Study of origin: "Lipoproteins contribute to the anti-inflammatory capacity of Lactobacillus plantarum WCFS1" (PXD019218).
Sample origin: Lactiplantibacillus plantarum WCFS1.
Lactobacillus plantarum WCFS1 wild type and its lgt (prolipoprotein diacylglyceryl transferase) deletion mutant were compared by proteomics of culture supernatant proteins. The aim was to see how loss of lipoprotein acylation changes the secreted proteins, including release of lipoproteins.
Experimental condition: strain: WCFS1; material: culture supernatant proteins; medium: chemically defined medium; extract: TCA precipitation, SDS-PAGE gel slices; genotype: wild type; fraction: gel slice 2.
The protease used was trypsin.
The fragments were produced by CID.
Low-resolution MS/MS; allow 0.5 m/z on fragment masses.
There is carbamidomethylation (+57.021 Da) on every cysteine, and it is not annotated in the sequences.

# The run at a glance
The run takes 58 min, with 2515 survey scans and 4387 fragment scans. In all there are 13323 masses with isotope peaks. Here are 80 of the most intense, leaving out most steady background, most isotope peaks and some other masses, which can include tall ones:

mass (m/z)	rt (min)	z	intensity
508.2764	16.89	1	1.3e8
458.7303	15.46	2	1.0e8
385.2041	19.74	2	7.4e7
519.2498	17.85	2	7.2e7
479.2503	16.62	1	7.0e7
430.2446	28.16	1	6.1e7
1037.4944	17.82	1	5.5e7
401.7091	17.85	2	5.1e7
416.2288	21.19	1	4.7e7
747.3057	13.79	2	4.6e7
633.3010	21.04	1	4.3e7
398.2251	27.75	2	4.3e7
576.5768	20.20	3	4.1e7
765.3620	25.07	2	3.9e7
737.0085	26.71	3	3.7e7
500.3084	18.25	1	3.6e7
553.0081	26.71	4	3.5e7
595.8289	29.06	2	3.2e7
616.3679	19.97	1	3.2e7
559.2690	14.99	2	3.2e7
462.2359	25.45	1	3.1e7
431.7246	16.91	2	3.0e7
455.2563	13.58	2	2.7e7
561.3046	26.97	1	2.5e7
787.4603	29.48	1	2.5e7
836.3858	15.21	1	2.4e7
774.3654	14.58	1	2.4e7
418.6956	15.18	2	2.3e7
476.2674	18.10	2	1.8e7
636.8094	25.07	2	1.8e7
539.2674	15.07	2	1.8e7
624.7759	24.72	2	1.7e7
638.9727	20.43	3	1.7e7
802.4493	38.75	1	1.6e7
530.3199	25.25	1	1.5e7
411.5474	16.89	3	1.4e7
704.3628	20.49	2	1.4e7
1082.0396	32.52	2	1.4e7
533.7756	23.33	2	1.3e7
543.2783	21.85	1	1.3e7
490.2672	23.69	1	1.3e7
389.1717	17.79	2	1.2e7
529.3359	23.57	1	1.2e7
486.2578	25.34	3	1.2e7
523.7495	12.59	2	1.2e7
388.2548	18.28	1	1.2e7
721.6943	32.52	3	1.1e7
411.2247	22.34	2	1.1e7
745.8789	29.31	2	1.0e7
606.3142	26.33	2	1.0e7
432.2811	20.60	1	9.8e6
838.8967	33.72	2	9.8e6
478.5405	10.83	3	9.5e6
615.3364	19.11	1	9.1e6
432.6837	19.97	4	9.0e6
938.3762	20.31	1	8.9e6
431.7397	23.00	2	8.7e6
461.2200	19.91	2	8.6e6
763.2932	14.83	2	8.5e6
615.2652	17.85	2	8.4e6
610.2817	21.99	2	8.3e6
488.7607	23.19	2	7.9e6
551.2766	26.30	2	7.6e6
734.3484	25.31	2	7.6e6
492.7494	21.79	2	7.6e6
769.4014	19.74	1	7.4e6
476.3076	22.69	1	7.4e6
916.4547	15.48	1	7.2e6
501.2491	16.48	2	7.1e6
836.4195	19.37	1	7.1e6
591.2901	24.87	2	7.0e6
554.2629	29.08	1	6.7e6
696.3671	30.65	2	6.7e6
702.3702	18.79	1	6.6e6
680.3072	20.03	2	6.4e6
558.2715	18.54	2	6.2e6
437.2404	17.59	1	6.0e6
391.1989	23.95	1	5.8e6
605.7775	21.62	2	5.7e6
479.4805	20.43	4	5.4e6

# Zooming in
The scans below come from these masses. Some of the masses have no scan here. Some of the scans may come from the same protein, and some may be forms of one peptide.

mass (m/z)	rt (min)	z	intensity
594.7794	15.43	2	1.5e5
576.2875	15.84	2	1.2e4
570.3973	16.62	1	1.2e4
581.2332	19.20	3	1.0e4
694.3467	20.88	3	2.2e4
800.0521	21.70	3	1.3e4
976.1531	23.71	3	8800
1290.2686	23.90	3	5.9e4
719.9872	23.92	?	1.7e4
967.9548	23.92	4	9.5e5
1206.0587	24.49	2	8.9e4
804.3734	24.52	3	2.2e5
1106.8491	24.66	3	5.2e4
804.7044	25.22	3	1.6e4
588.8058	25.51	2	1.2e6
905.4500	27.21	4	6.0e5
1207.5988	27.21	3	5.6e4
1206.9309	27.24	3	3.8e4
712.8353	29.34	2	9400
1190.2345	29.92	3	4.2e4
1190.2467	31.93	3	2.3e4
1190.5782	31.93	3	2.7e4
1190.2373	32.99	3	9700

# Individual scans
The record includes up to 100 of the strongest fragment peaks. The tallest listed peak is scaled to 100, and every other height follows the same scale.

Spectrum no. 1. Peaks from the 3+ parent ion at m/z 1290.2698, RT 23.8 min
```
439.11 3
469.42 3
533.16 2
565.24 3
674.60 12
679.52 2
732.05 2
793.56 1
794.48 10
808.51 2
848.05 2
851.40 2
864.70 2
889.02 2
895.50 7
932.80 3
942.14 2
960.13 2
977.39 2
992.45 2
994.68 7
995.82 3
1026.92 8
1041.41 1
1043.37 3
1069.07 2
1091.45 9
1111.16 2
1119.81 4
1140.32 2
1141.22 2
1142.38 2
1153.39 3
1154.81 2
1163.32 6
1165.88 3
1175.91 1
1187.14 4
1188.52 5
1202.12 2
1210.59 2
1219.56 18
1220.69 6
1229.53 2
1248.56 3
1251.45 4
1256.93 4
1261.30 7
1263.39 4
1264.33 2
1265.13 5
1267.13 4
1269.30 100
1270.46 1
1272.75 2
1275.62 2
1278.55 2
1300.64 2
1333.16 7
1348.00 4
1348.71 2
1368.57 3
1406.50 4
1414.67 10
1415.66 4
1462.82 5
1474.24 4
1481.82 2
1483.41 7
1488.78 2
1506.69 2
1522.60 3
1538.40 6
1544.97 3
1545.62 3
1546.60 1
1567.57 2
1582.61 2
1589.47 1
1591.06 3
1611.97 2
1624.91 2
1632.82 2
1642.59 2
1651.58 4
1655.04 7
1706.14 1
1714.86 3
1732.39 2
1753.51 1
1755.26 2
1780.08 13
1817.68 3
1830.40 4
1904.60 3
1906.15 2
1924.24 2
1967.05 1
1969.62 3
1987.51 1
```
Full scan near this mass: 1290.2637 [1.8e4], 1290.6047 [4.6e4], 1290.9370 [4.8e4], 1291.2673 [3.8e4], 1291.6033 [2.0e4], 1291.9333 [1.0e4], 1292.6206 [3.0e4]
Ion assignments:
794.48: y7
895.50: y8
674.60: y12^2
1462.82: y13
732.05: y13^2
932.80: y17^2
1091.45: y20^2
1119.81: y21^2
1163.32: y22^2
1333.16: y25^2
1483.41: y27^2
1655.04: y31^2
1780.08: y33^2
1219.56: y11 or y23^2
1414.67: b12-NH3 or y26^2
Proposed peptides:
1) YM(ox)SYSGAQHYVQISGESTSTNVDKPQVTPQSGSYR (99%)

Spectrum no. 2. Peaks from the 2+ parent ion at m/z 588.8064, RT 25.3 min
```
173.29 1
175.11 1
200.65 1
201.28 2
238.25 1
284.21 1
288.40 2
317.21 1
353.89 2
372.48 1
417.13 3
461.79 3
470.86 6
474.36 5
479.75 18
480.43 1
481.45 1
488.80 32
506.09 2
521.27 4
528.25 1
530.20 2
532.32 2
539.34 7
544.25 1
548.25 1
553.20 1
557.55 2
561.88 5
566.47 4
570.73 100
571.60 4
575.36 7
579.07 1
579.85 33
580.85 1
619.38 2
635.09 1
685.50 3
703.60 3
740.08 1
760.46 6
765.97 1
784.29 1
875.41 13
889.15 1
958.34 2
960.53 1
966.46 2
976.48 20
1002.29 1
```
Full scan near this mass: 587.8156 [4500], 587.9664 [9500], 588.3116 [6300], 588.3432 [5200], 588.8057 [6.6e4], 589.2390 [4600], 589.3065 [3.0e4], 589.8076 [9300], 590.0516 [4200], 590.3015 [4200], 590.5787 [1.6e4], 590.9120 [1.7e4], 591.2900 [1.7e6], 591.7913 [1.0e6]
Ion assignments:
288.40: y2
575.36: y4
760.46: y6
875.41: y7
976.48: y8
488.80: y8^2
539.34: y9^2
417.13: b4
557.55: y4-H2O
479.75: y8-H2O^2
579.85: parent-H2O^2
Proposed peptides:
1) VTTN(deam)GQTWLR (99%)

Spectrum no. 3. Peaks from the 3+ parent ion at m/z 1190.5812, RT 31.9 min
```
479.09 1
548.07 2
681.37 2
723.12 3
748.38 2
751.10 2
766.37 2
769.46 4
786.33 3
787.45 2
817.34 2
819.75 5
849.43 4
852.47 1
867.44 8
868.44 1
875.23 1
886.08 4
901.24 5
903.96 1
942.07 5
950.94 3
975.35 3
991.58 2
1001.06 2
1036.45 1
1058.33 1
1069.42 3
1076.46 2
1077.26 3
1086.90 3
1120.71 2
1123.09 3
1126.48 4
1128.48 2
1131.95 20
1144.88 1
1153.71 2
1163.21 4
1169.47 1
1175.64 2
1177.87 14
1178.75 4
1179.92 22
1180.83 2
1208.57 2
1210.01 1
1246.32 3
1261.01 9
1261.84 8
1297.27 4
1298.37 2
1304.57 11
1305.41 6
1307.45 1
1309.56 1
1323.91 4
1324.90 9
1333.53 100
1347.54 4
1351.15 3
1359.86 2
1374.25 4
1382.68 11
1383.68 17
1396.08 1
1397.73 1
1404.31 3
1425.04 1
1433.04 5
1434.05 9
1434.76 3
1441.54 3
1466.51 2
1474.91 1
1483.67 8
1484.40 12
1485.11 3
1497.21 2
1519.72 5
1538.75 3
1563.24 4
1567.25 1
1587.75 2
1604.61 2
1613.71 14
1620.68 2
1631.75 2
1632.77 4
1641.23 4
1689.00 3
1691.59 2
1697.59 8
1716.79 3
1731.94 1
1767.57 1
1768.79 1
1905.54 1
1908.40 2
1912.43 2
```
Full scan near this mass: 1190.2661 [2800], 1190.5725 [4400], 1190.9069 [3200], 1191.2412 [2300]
Ion assignments:
975.35: y8
1179.92: y21^2
1261.01: y22^2
1304.57: y23^2
1333.53: y24^2
1382.68: y25^2
1483.67: y27^2
1613.71: y30^2
1131.95: y32^3
1297.27: b26^2
1347.54: b27^2
1497.21: b30^2
786.33: b9-H2O
Proposed peptides:
1) SSPATSATTVGSYNAGDTVYYNGKVTTNGQTWLR picked at isotope +2 (55%)
2) SSPATSATTVGSYNAGDTVYYNGKVTTN(deam)GQTWLR picked at isotope +1 (25%)
3) SSPATSATTVGSYNAGDTVYYN(deam)GKVTTNGQTWLR picked at isotope +1 (10%)

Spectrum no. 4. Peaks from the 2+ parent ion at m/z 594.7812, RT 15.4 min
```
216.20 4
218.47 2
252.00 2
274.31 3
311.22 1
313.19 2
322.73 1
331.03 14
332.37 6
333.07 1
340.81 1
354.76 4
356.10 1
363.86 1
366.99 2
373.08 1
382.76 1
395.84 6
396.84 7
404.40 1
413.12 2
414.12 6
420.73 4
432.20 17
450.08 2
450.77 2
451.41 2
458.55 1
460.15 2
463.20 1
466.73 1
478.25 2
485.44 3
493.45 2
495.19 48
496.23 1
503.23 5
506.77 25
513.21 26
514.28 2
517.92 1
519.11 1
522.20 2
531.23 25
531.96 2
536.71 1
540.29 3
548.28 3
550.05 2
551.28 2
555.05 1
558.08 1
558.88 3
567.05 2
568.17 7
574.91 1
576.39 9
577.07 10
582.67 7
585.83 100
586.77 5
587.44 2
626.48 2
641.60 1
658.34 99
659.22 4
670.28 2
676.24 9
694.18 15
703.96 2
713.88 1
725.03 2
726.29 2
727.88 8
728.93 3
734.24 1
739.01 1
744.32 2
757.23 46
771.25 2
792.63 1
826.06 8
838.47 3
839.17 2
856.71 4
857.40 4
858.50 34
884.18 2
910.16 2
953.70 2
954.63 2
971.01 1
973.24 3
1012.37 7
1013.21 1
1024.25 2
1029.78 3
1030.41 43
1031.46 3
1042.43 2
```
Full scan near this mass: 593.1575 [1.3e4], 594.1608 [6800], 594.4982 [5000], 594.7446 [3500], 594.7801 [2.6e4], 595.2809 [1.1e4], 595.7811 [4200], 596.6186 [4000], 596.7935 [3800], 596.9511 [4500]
Ion assignments:
495.19: y4
658.34: y5
757.23: y6
858.50: y7
1030.41: y9
551.28: y10^2
216.20: b3
331.03: b4
432.20: b5
531.23: b6
694.18: b7
857.40: b8
1012.37: y9-H2O
506.77: y9-H2O^2
414.12: b5-H2O
513.21: b6-H2O
676.24: b7-H2O
503.23: a6
585.83: parent-H2O^2
496.23: y4 iso1
514.28: b6-H2O iso1
659.22: y5 iso1
1013.21: y9-H2O iso1
1031.46: y9 iso1
Proposed peptides:
1) SAGDTVYYNAK (99%)

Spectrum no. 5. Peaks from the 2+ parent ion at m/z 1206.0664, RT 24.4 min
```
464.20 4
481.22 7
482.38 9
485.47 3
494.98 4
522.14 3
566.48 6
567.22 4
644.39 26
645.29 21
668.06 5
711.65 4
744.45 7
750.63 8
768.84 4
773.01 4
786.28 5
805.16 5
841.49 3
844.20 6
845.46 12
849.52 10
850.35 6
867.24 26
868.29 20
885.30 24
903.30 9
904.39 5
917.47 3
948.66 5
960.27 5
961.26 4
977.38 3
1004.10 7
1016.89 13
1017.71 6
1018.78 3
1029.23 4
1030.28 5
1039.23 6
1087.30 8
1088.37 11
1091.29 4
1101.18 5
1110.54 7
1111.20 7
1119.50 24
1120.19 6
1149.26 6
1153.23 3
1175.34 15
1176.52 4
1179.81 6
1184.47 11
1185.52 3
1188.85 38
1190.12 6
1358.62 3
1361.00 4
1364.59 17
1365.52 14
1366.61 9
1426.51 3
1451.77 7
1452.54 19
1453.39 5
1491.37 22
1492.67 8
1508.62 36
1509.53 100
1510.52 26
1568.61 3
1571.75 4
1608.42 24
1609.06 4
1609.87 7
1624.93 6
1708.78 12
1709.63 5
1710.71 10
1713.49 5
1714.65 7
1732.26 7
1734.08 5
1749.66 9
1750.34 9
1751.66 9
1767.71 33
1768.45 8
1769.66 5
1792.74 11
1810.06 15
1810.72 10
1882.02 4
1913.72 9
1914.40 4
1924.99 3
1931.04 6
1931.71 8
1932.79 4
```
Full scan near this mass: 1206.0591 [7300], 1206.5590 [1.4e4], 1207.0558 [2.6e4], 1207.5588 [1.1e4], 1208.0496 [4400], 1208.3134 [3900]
Ion assignments:
481.22: y4
644.39: y5
1087.30: y10
1364.59: y12
1451.77: y13
1508.62: y14
1708.78: y16
1810.06: y17
1119.50: y22^2
903.30: b10
960.27: b11
1452.54: b16
1767.71: b19
1931.04: b20
464.20: y4-NH3
1184.47: y11-NH3
1792.74: y17-NH3
786.28: b9-H2O
885.30: b10-H2O
1749.66: b19-H2O
1913.72: b20-NH3
904.39: b10 iso1
961.26: b11 iso1
1185.52: y11-NH3 iso1
1365.52: y12 iso1
1453.39: b16 iso1
1709.63: y16 iso1
Proposed peptides:
1) SSPATSATTVGSYNAGDTVYYNGK (99%)

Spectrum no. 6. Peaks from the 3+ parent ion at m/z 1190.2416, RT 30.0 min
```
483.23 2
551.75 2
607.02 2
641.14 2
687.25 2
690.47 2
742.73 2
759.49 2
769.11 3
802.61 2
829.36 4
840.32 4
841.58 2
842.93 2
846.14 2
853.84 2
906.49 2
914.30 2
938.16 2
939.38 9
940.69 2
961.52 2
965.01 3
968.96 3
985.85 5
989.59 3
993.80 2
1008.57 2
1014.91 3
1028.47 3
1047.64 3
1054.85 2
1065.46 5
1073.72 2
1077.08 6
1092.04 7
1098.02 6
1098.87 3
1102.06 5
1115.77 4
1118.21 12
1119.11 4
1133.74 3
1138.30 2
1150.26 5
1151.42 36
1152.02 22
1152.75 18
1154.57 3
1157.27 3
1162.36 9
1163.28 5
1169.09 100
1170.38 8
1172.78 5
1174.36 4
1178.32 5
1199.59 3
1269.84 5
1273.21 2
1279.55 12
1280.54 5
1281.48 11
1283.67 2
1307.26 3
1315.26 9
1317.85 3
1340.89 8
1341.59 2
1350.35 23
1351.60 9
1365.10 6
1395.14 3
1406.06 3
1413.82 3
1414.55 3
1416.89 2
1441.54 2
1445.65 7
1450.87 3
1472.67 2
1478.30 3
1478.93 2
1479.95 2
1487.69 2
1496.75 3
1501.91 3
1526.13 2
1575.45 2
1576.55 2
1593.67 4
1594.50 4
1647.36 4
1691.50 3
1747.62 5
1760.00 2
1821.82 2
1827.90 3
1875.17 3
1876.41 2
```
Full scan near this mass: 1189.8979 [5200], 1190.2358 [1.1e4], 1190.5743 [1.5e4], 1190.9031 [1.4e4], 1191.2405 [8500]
Ion assignments:
840.32: y8
939.38: y9
1151.42: y11
1279.55: y12
1350.35: y13
1821.82: y18
968.96: y19^2
1199.59: y24^2
1281.48: y25^2
1170.38: b10
1487.69: b13
1315.26: b25^2
1280.54: y12 iso1
Proposed peptides:
1) YLSYSGAQHYVAM(ox)SGDEVGSVAKPDVVATSGSYR picked at isotope +1 (65%)
2) YLSYSGAQ(deam)HYVAM(ox)SGDEVGSVAKPDVVATSGSYR (20%)

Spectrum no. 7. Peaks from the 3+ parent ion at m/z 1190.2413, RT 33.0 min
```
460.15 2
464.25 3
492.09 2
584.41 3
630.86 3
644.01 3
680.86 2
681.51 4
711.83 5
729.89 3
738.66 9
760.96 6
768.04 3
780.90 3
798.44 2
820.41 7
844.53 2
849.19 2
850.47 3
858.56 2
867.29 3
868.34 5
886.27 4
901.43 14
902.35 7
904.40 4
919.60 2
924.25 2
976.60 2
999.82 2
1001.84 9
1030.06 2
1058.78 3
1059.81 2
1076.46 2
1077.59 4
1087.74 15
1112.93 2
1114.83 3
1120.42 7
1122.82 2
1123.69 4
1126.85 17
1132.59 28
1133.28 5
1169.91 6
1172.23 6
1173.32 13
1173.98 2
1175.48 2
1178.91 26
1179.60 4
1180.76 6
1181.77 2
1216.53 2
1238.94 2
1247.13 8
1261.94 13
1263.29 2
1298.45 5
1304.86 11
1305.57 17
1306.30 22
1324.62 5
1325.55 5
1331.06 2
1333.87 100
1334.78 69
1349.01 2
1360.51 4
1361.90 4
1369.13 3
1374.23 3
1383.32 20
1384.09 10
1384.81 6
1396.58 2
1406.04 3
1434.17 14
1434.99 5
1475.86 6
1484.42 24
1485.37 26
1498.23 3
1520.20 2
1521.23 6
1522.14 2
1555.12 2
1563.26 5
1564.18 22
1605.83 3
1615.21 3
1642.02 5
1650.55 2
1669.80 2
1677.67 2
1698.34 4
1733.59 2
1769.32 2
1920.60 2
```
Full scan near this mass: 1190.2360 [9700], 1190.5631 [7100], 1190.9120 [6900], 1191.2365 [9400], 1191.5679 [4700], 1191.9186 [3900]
Ion assignments:
1175.48: y10
738.66: y13^2
901.43: y15^2
1001.84: y17^2
1087.74: y19^2
1261.94: y22^2
1305.57: y23^2
1333.87: y24^2
1383.32: y25^2
1484.42: y27^2
1563.26: y29^2
1132.59: y32^3
1324.62: b14
1247.13: b25^2
Proposed peptides:
1) SSPATSATTVGSYNAGDTVYYN(deam)GKVTTNGQTWLR (60%)
2) SSPATSATTVGSYNAGDTVYYNGKVTTN(deam)GQTWLR (30%)
3) SSPATSATTVGSYNAGDTVYYNGKVTTNGQ(deam)TWLR (5%)

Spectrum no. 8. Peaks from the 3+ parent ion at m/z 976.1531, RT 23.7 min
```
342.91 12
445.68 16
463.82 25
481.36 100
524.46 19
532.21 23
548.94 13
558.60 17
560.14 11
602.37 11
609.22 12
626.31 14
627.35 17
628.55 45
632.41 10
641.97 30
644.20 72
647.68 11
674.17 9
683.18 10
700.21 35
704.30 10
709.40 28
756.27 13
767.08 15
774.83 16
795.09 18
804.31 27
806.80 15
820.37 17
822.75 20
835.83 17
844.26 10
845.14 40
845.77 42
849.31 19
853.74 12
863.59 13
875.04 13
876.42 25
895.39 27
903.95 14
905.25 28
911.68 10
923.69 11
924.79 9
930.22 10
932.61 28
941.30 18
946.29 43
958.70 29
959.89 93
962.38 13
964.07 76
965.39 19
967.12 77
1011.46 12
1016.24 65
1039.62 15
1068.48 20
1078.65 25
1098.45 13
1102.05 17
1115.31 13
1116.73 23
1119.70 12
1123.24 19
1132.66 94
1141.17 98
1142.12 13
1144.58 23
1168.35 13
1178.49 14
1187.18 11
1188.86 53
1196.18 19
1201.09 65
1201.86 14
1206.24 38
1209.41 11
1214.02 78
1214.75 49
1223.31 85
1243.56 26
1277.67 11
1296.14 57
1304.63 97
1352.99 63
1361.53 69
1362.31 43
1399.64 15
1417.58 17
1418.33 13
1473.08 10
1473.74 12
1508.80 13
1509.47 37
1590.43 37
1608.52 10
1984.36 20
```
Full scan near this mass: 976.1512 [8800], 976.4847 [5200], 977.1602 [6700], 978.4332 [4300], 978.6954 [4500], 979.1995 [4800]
Ion assignments:
481.36: y4
644.20: y5
844.26: y7
1016.24: y9
804.31: y15^2
905.25: y17^2
1206.24: y24^2
602.37: b6
609.22: b13^2
1417.58: b15
709.40: b15^2
1141.17: b24^2
1223.31: b25^2
1304.63: b26^2
1361.53: b27^2
1098.45: b12-H2O
1399.64: b15-H2O
1132.66: b24-H2O^2
1214.02: b25-H2O^2
Proposed peptides:
1) TTAIKSSPATSATTVGSYNAGDTVYYNGK picked at isotope +1 (98%)

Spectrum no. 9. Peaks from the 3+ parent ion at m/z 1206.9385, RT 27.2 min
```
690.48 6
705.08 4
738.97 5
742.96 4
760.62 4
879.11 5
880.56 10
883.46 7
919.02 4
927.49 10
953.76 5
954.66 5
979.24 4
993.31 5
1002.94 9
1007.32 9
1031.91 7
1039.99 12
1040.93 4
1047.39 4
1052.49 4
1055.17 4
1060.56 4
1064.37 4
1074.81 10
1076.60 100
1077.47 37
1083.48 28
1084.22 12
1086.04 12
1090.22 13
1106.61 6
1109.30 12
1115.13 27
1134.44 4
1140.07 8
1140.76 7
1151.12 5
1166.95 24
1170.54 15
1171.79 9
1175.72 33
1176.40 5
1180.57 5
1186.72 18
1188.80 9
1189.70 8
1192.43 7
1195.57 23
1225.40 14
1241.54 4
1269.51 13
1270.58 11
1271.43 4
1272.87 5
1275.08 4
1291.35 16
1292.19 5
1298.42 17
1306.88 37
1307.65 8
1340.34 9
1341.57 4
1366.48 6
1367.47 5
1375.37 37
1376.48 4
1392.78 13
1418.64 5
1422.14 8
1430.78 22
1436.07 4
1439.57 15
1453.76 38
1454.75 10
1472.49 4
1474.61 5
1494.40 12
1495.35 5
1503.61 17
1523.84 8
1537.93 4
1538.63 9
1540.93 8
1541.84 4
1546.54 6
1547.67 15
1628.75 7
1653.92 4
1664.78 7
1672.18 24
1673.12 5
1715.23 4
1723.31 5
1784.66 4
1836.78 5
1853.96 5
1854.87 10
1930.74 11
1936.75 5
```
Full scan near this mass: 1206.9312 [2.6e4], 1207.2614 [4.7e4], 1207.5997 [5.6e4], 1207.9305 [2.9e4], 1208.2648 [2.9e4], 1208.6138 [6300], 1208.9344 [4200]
Ion assignments:
880.56: y8
1076.60: y10
1392.78: y13
1664.78: y16
954.66: y19^2
1039.99: y21^2
1083.48: y22^2
1140.07: y23^2
1175.72: y24^2
1225.40: y25^2
1306.88: y26^2
1375.37: y27^2
1439.57: y28^2
1503.61: y30^2
1086.04: y32^3
1672.18: y33^2
1115.13: y33^3
1170.54: b10
1269.51: b11
1453.76: b13
1853.96: b18
927.49: b18^2
1186.72: y11-H2O
1494.40: y30-H2O^2
1523.84: b14-NH3
1077.47: y10 iso1
1270.58: b11 iso1
1454.75: b13 iso1
Proposed peptides:
1) YLSYSGAQHYVAISGNAATGNTTSKPVTNSQGAFR (99%)

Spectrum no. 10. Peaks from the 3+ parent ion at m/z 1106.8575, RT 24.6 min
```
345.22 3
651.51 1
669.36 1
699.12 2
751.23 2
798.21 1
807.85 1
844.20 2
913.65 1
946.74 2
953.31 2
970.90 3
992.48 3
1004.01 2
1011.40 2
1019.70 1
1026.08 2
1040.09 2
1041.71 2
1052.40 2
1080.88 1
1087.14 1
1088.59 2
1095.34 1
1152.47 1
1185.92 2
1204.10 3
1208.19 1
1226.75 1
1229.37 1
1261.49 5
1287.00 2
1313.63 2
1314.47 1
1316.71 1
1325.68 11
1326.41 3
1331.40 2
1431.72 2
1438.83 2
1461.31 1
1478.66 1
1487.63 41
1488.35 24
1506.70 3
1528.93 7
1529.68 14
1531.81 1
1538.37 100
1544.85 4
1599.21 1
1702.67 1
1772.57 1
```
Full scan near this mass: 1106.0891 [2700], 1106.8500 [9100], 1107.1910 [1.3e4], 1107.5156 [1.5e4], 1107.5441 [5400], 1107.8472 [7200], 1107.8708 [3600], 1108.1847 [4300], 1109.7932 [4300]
Ion assignments:
345.22: y3
1313.63: y12
1431.72: b12
1544.85: b13
1204.10: b22^2
1261.49: b23^2
1325.68: b24^2
1487.63: b27^2
992.48: b27^3
1538.37: b28^2
1529.68: b28-H2O^2 or b28-NH3^2
1314.47: y12 iso1
Proposed peptides:
1) YM(ox)SYSGAQHYVQISGESTSTNVDKPQVTPQ (98%)

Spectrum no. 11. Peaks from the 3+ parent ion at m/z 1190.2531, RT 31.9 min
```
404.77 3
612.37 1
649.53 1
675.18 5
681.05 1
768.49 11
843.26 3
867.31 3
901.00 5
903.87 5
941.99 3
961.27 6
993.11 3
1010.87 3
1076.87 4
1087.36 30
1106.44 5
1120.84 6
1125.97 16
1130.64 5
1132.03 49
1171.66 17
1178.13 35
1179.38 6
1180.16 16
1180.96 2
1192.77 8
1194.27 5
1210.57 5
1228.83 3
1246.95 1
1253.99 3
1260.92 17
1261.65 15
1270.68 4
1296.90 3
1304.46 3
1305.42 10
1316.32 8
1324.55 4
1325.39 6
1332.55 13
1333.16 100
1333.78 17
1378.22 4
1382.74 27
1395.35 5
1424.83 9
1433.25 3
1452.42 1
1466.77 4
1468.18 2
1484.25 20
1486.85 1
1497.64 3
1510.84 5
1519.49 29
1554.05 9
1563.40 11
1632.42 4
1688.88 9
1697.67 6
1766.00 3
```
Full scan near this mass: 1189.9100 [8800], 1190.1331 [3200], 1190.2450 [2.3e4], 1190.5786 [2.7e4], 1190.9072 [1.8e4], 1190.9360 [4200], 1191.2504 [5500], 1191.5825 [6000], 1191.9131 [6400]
Ion assignments:
1087.36: y19^2
1180.16: y21^2
1261.65: y22^2
1305.42: y23^2
1333.16: y24^2
1484.25: y27^2
1519.49: y28^2
1563.40: y29^2
1210.57: b13
1324.55: b14
1497.64: b30^2
1510.84: y28-H2O^2
1632.42: b32-H2O^2
1424.83: b29-H2O^2 or y26-H2O^2
1688.88: b33-H2O^2 or y32-H2O^2
Proposed peptides:
1) SSPATSATTVGSYNAGDTVYYN(deam)GKVTTNGQTWLR (30%)
2) SSPATSATTVGSYNAGDTVYYNGKVTTN(deam)GQTWLR (30%)
3) SSPATSATTVGSYNAGDTVYYNGKVTTNGQTWLR picked at isotope +1 (25%)

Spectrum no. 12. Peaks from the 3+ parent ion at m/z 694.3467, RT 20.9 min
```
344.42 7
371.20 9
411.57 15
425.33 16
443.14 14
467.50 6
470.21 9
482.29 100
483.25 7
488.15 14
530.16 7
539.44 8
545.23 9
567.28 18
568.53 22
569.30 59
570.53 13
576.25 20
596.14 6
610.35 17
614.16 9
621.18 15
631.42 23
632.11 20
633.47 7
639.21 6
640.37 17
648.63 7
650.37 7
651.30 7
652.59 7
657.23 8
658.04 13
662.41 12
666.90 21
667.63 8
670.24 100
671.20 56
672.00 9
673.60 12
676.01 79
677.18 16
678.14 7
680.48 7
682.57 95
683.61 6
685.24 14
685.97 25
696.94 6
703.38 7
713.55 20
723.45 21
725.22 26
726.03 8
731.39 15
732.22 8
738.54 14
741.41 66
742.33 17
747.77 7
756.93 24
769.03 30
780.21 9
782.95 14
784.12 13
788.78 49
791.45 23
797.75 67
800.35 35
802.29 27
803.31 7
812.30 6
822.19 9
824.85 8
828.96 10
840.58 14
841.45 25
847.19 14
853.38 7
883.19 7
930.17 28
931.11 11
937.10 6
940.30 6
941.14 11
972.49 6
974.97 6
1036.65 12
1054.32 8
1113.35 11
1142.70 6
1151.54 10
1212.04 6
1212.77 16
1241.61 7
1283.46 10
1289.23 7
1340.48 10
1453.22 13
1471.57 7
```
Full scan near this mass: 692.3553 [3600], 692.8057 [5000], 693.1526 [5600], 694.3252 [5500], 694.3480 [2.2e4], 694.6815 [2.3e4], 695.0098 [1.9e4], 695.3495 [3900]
Ion assignments:
425.33: y3
482.29: y4
569.30: y5
670.24: y6
741.41: y7
840.58: y8
1054.32: y10
1151.54: y11
576.25: y11^2
640.37: y12^2
676.01: y13^2
725.22: y14^2
769.03: y15^2
797.75: y16^2
847.19: y17^2
488.15: b5
545.23: b6
632.11: b7
731.39: b8
802.29: b9
1241.61: b13
621.18: b13^2
1340.48: b14
756.93: b16^2
800.35: b17^2
828.96: b18^2
614.16: b7-H2O
747.77: b16-H2O^2
791.45: b17-H2O^2
371.20: y7^2 or b4-H2O
470.21: b5-H2O or y9^2
483.25: y4 iso1
671.20: y6 iso1
732.22: b8 iso1
742.33: y7 iso1
803.31: b9 iso1
Proposed peptides:
1) SGDEVGSVAKPDVVATSGSYR (99%)

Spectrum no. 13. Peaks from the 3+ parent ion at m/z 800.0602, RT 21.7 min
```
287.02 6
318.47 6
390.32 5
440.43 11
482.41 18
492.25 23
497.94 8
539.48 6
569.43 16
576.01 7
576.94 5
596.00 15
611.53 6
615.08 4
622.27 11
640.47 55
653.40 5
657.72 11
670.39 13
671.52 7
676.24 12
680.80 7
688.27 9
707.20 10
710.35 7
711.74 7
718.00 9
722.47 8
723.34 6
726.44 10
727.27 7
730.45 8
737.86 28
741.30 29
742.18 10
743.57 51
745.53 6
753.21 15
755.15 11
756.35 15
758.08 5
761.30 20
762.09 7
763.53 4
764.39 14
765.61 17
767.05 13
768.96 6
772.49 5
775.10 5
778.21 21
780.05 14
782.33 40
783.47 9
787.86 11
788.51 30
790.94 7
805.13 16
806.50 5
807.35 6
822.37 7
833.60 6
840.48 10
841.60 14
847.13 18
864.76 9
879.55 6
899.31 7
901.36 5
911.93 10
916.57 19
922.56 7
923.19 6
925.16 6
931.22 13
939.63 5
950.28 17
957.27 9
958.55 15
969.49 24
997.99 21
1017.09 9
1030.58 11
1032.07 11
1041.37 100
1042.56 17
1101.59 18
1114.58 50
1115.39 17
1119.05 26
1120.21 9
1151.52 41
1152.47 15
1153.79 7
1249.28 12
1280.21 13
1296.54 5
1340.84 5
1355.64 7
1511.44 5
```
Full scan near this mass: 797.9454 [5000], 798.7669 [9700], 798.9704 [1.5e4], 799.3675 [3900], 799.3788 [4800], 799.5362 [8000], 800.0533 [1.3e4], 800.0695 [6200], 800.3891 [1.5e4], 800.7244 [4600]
Compared with scan 12, this peptide measures about 317.14 Da heavier. The peaks in common include that scan's y6, y7, y8, y11, y12^2, y13^2, y15^2 and y17^2. Shifted by that mass, divided by the ion's charge: that scan's b5 to 805.13 (b8 here), b13^2 to 780.05 (b16^2 here).
Ion assignments:
482.41: y4
569.43: y5
670.39: y6
741.30: y7
840.48: y8
939.63: y9
1151.52: y11
640.47: y12^2
676.24: y13^2
768.96: y15^2
847.13: y17^2
911.93: y18^2
997.99: y20^2
1041.37: y21^2
1114.58: y22^2
743.57: y22^3
805.13: b8
730.45: b15^2
780.05: b16^2
864.76: b18^2
822.37: y8-H2O
788.51: y16-H2O^2
1032.07: y21-H2O^2
671.52: y6 iso1
742.18: y7 iso1
1152.47: y11 iso1
Proposed peptides:
1) VAM(ox)SGDEVGSVAKPDVVATSGSYR (99%)

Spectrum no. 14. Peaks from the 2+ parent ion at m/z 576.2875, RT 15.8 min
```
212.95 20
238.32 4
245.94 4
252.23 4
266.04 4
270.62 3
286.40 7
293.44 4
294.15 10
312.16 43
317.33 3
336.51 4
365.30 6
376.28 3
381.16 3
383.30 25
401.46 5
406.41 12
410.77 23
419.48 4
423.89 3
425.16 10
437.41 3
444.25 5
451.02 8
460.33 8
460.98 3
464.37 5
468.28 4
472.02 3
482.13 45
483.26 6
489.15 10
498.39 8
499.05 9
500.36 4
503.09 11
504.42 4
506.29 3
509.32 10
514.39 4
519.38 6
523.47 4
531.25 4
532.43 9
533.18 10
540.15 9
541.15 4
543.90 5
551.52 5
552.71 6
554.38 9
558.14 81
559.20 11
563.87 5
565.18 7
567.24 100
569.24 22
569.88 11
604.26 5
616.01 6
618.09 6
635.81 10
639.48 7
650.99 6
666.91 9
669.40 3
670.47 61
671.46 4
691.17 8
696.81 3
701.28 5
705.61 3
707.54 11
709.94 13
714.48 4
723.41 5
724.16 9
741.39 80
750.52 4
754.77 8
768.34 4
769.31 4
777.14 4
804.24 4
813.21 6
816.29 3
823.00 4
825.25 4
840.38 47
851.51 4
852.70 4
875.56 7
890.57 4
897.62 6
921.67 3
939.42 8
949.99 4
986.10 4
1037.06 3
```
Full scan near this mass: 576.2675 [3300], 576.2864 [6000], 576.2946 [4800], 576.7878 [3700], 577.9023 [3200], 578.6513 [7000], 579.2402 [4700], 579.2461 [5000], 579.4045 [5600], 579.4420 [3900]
Compared with scan 12, this peptide measures about 929.46 Da lighter. Recurring here: that scan's y3, y5, y6, y7 and y8. Moved by the same mass: scan 12's b13 to 312.16 (b3 here).
Ion assignments:
425.16: y3
569.24: y5
670.47: y6
741.39: y7
840.38: y8
939.42: y9
212.95: b2
312.16: b3
294.15: b3-H2O
565.18: b6-H2O
383.30: a4
482.13: y4 or b5
567.24: parent-H2O^2
671.46: y6 iso1
Proposed peptides:
1) PDVVATSGSYR (99%)

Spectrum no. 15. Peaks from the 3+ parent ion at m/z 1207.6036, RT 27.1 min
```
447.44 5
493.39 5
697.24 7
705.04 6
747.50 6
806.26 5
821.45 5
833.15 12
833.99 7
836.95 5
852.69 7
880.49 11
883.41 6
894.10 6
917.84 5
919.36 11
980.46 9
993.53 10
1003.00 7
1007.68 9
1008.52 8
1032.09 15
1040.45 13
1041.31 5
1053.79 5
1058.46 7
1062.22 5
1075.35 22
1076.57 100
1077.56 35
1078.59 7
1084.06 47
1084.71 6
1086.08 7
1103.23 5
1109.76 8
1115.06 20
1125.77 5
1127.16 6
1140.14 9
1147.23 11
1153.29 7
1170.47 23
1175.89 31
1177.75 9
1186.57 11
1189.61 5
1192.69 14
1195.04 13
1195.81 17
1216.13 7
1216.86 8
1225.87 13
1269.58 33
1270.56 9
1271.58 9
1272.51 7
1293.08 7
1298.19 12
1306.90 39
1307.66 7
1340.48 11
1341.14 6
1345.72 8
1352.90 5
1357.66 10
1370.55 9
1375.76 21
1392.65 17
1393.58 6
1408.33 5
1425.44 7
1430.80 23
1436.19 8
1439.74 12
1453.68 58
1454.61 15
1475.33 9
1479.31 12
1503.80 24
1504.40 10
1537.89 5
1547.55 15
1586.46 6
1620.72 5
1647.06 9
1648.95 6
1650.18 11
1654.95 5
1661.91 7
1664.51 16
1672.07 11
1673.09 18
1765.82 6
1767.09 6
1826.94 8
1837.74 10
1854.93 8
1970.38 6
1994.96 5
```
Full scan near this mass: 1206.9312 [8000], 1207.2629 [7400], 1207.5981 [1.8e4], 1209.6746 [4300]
Ion assignments:
880.49: y8
1076.57: y10
1392.65: y13
747.50: y14^2
833.15: y16^2
1040.45: y21^2
1084.06: y22^2
1175.89: y24^2
1225.87: y25^2
1306.90: y26^2
1375.76: y27^2
1439.74: y28^2
1475.33: y29^2
1503.80: y30^2
1547.55: y31^2
1170.47: b10
1269.58: b11
1340.48: b12
1453.68: b13
1854.93: b18
1370.55: b27^2
1650.18: b33^2
1058.46: y10-H2O
1186.57: y11-H2O
1298.19: y26-H2O^2
1430.80: y28-H2O^2
1994.96: b20-H2O
1077.56: y10 iso1
1270.56: b11 iso1
1393.58: y13 iso1
1454.61: b13 iso1
Proposed peptides:
1) YLSYSGAQHYVAISGN(deam)AATGNTTSKPVTNSQGAFR picked at isotope +1 (80%)
2) YLSYSGAQHYVAISGNAATGN(deam)TTSKPVTNSQGAFR picked at isotope +1 (10%)

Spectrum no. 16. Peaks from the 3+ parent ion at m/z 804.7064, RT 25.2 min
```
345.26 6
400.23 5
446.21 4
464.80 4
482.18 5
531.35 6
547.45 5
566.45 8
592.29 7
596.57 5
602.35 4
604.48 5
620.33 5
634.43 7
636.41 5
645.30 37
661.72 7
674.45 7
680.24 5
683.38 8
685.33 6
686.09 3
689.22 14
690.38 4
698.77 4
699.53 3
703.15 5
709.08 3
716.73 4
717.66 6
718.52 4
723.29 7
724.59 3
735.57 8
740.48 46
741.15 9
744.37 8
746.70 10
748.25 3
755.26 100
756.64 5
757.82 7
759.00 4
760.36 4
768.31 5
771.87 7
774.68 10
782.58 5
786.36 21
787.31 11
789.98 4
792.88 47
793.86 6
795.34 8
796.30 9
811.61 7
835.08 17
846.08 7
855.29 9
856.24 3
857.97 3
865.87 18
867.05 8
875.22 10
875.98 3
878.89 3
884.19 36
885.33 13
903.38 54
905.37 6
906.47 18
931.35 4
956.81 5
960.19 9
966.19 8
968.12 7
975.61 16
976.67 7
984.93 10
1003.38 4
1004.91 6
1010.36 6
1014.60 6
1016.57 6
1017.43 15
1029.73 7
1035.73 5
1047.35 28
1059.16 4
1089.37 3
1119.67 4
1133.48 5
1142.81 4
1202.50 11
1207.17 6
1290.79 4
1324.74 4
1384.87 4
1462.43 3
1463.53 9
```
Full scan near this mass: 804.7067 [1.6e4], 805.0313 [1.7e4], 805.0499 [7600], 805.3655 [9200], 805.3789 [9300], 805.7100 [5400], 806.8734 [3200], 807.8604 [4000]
Ion assignments:
482.18: y4
645.30: y5
744.37: y6
1017.43: y9
1202.50: y11
683.38: y12^2
755.26: y14^2
855.29: y16^2
984.93: y19^2
1119.67: y22^2
602.35: b7
703.15: b8
903.38: b10
835.08: b18^2
884.19: b19^2
786.36: b9-H2O
689.22: b15-H2O^2
796.30: y15-NH3^2 or y15-H2O^2
960.19: y8 or b11
1047.35: b12 or b21^2
787.31: b9-H2O iso1
Proposed peptides:
1) SSPATSATTVGSYNAGDTVYYN(deam)GK (95%)

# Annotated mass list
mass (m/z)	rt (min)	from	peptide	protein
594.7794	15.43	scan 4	SAGDTVYYNAK	acm2
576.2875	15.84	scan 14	PDVVATSGSYR	acm2
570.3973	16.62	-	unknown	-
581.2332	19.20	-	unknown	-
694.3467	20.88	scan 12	SGDEVGSVAKPDVVATSGSYR	acm2
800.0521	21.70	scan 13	VAM(ox)SGDEVGSVAKPDVVATSGSYR	acm2
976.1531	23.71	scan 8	TTAIKSSPATSATTVGSYNAGDTVYYNGK picked at isotope +1	acm2
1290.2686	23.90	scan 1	YM(ox)SYSGAQHYVQISGESTSTNVDKPQVTPQSGSYR	acm2
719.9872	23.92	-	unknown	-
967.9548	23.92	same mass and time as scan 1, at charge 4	YM(ox)SYSGAQHYVQISGESTSTNVDKPQVTPQSGSYR	acm2
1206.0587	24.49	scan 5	SSPATSATTVGSYNAGDTVYYNGK	acm2
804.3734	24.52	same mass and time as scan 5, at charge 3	SSPATSATTVGSYNAGDTVYYNGK	acm2
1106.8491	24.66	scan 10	YM(ox)SYSGAQHYVQISGESTSTNVDKPQVTPQ	acm2
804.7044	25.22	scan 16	SSPATSATTVGSYNAGDTVYYN(deam)GK	acm2
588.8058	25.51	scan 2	VTTN(deam)GQTWLR	acm2
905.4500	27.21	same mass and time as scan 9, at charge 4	YLSYSGAQHYVAISGNAATGNTTSKPVTNSQGAFR	acm2
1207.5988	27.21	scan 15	YLSYSGAQHYVAISGN(deam)AATGNTTSKPVTNSQGAFR picked at isotope +1 (uncertain)	acm2
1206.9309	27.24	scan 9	YLSYSGAQHYVAISGNAATGNTTSKPVTNSQGAFR	acm2
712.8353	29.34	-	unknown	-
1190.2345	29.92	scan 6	YLSYSGAQHYVAM(ox)SGDEVGSVAKPDVVATSGSYR picked at isotope +1 (uncertain)	acm2
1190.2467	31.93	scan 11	SSPATSATTVGSYNAGDTVYYN(deam)GKVTTNGQTWLR (uncertain)	acm2
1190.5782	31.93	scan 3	SSPATSATTVGSYNAGDTVYYNGKVTTNGQTWLR picked at isotope +2 (uncertain)	acm2
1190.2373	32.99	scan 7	SSPATSATTVGSYNAGDTVYYN(deam)GKVTTNGQTWLR (site uncertain)	acm2

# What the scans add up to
- Scans 1, 2, 3, 4, 5, 6, 7, 8, 9, 10, 11, 12, 13, 14, 15 and 16: 12 peptides of Cell wall hydrolase/muramidase (acm2, F9URD9). These scans cover residues 540-573, 577-650, 672-682 and 693-727 of its 785 residues.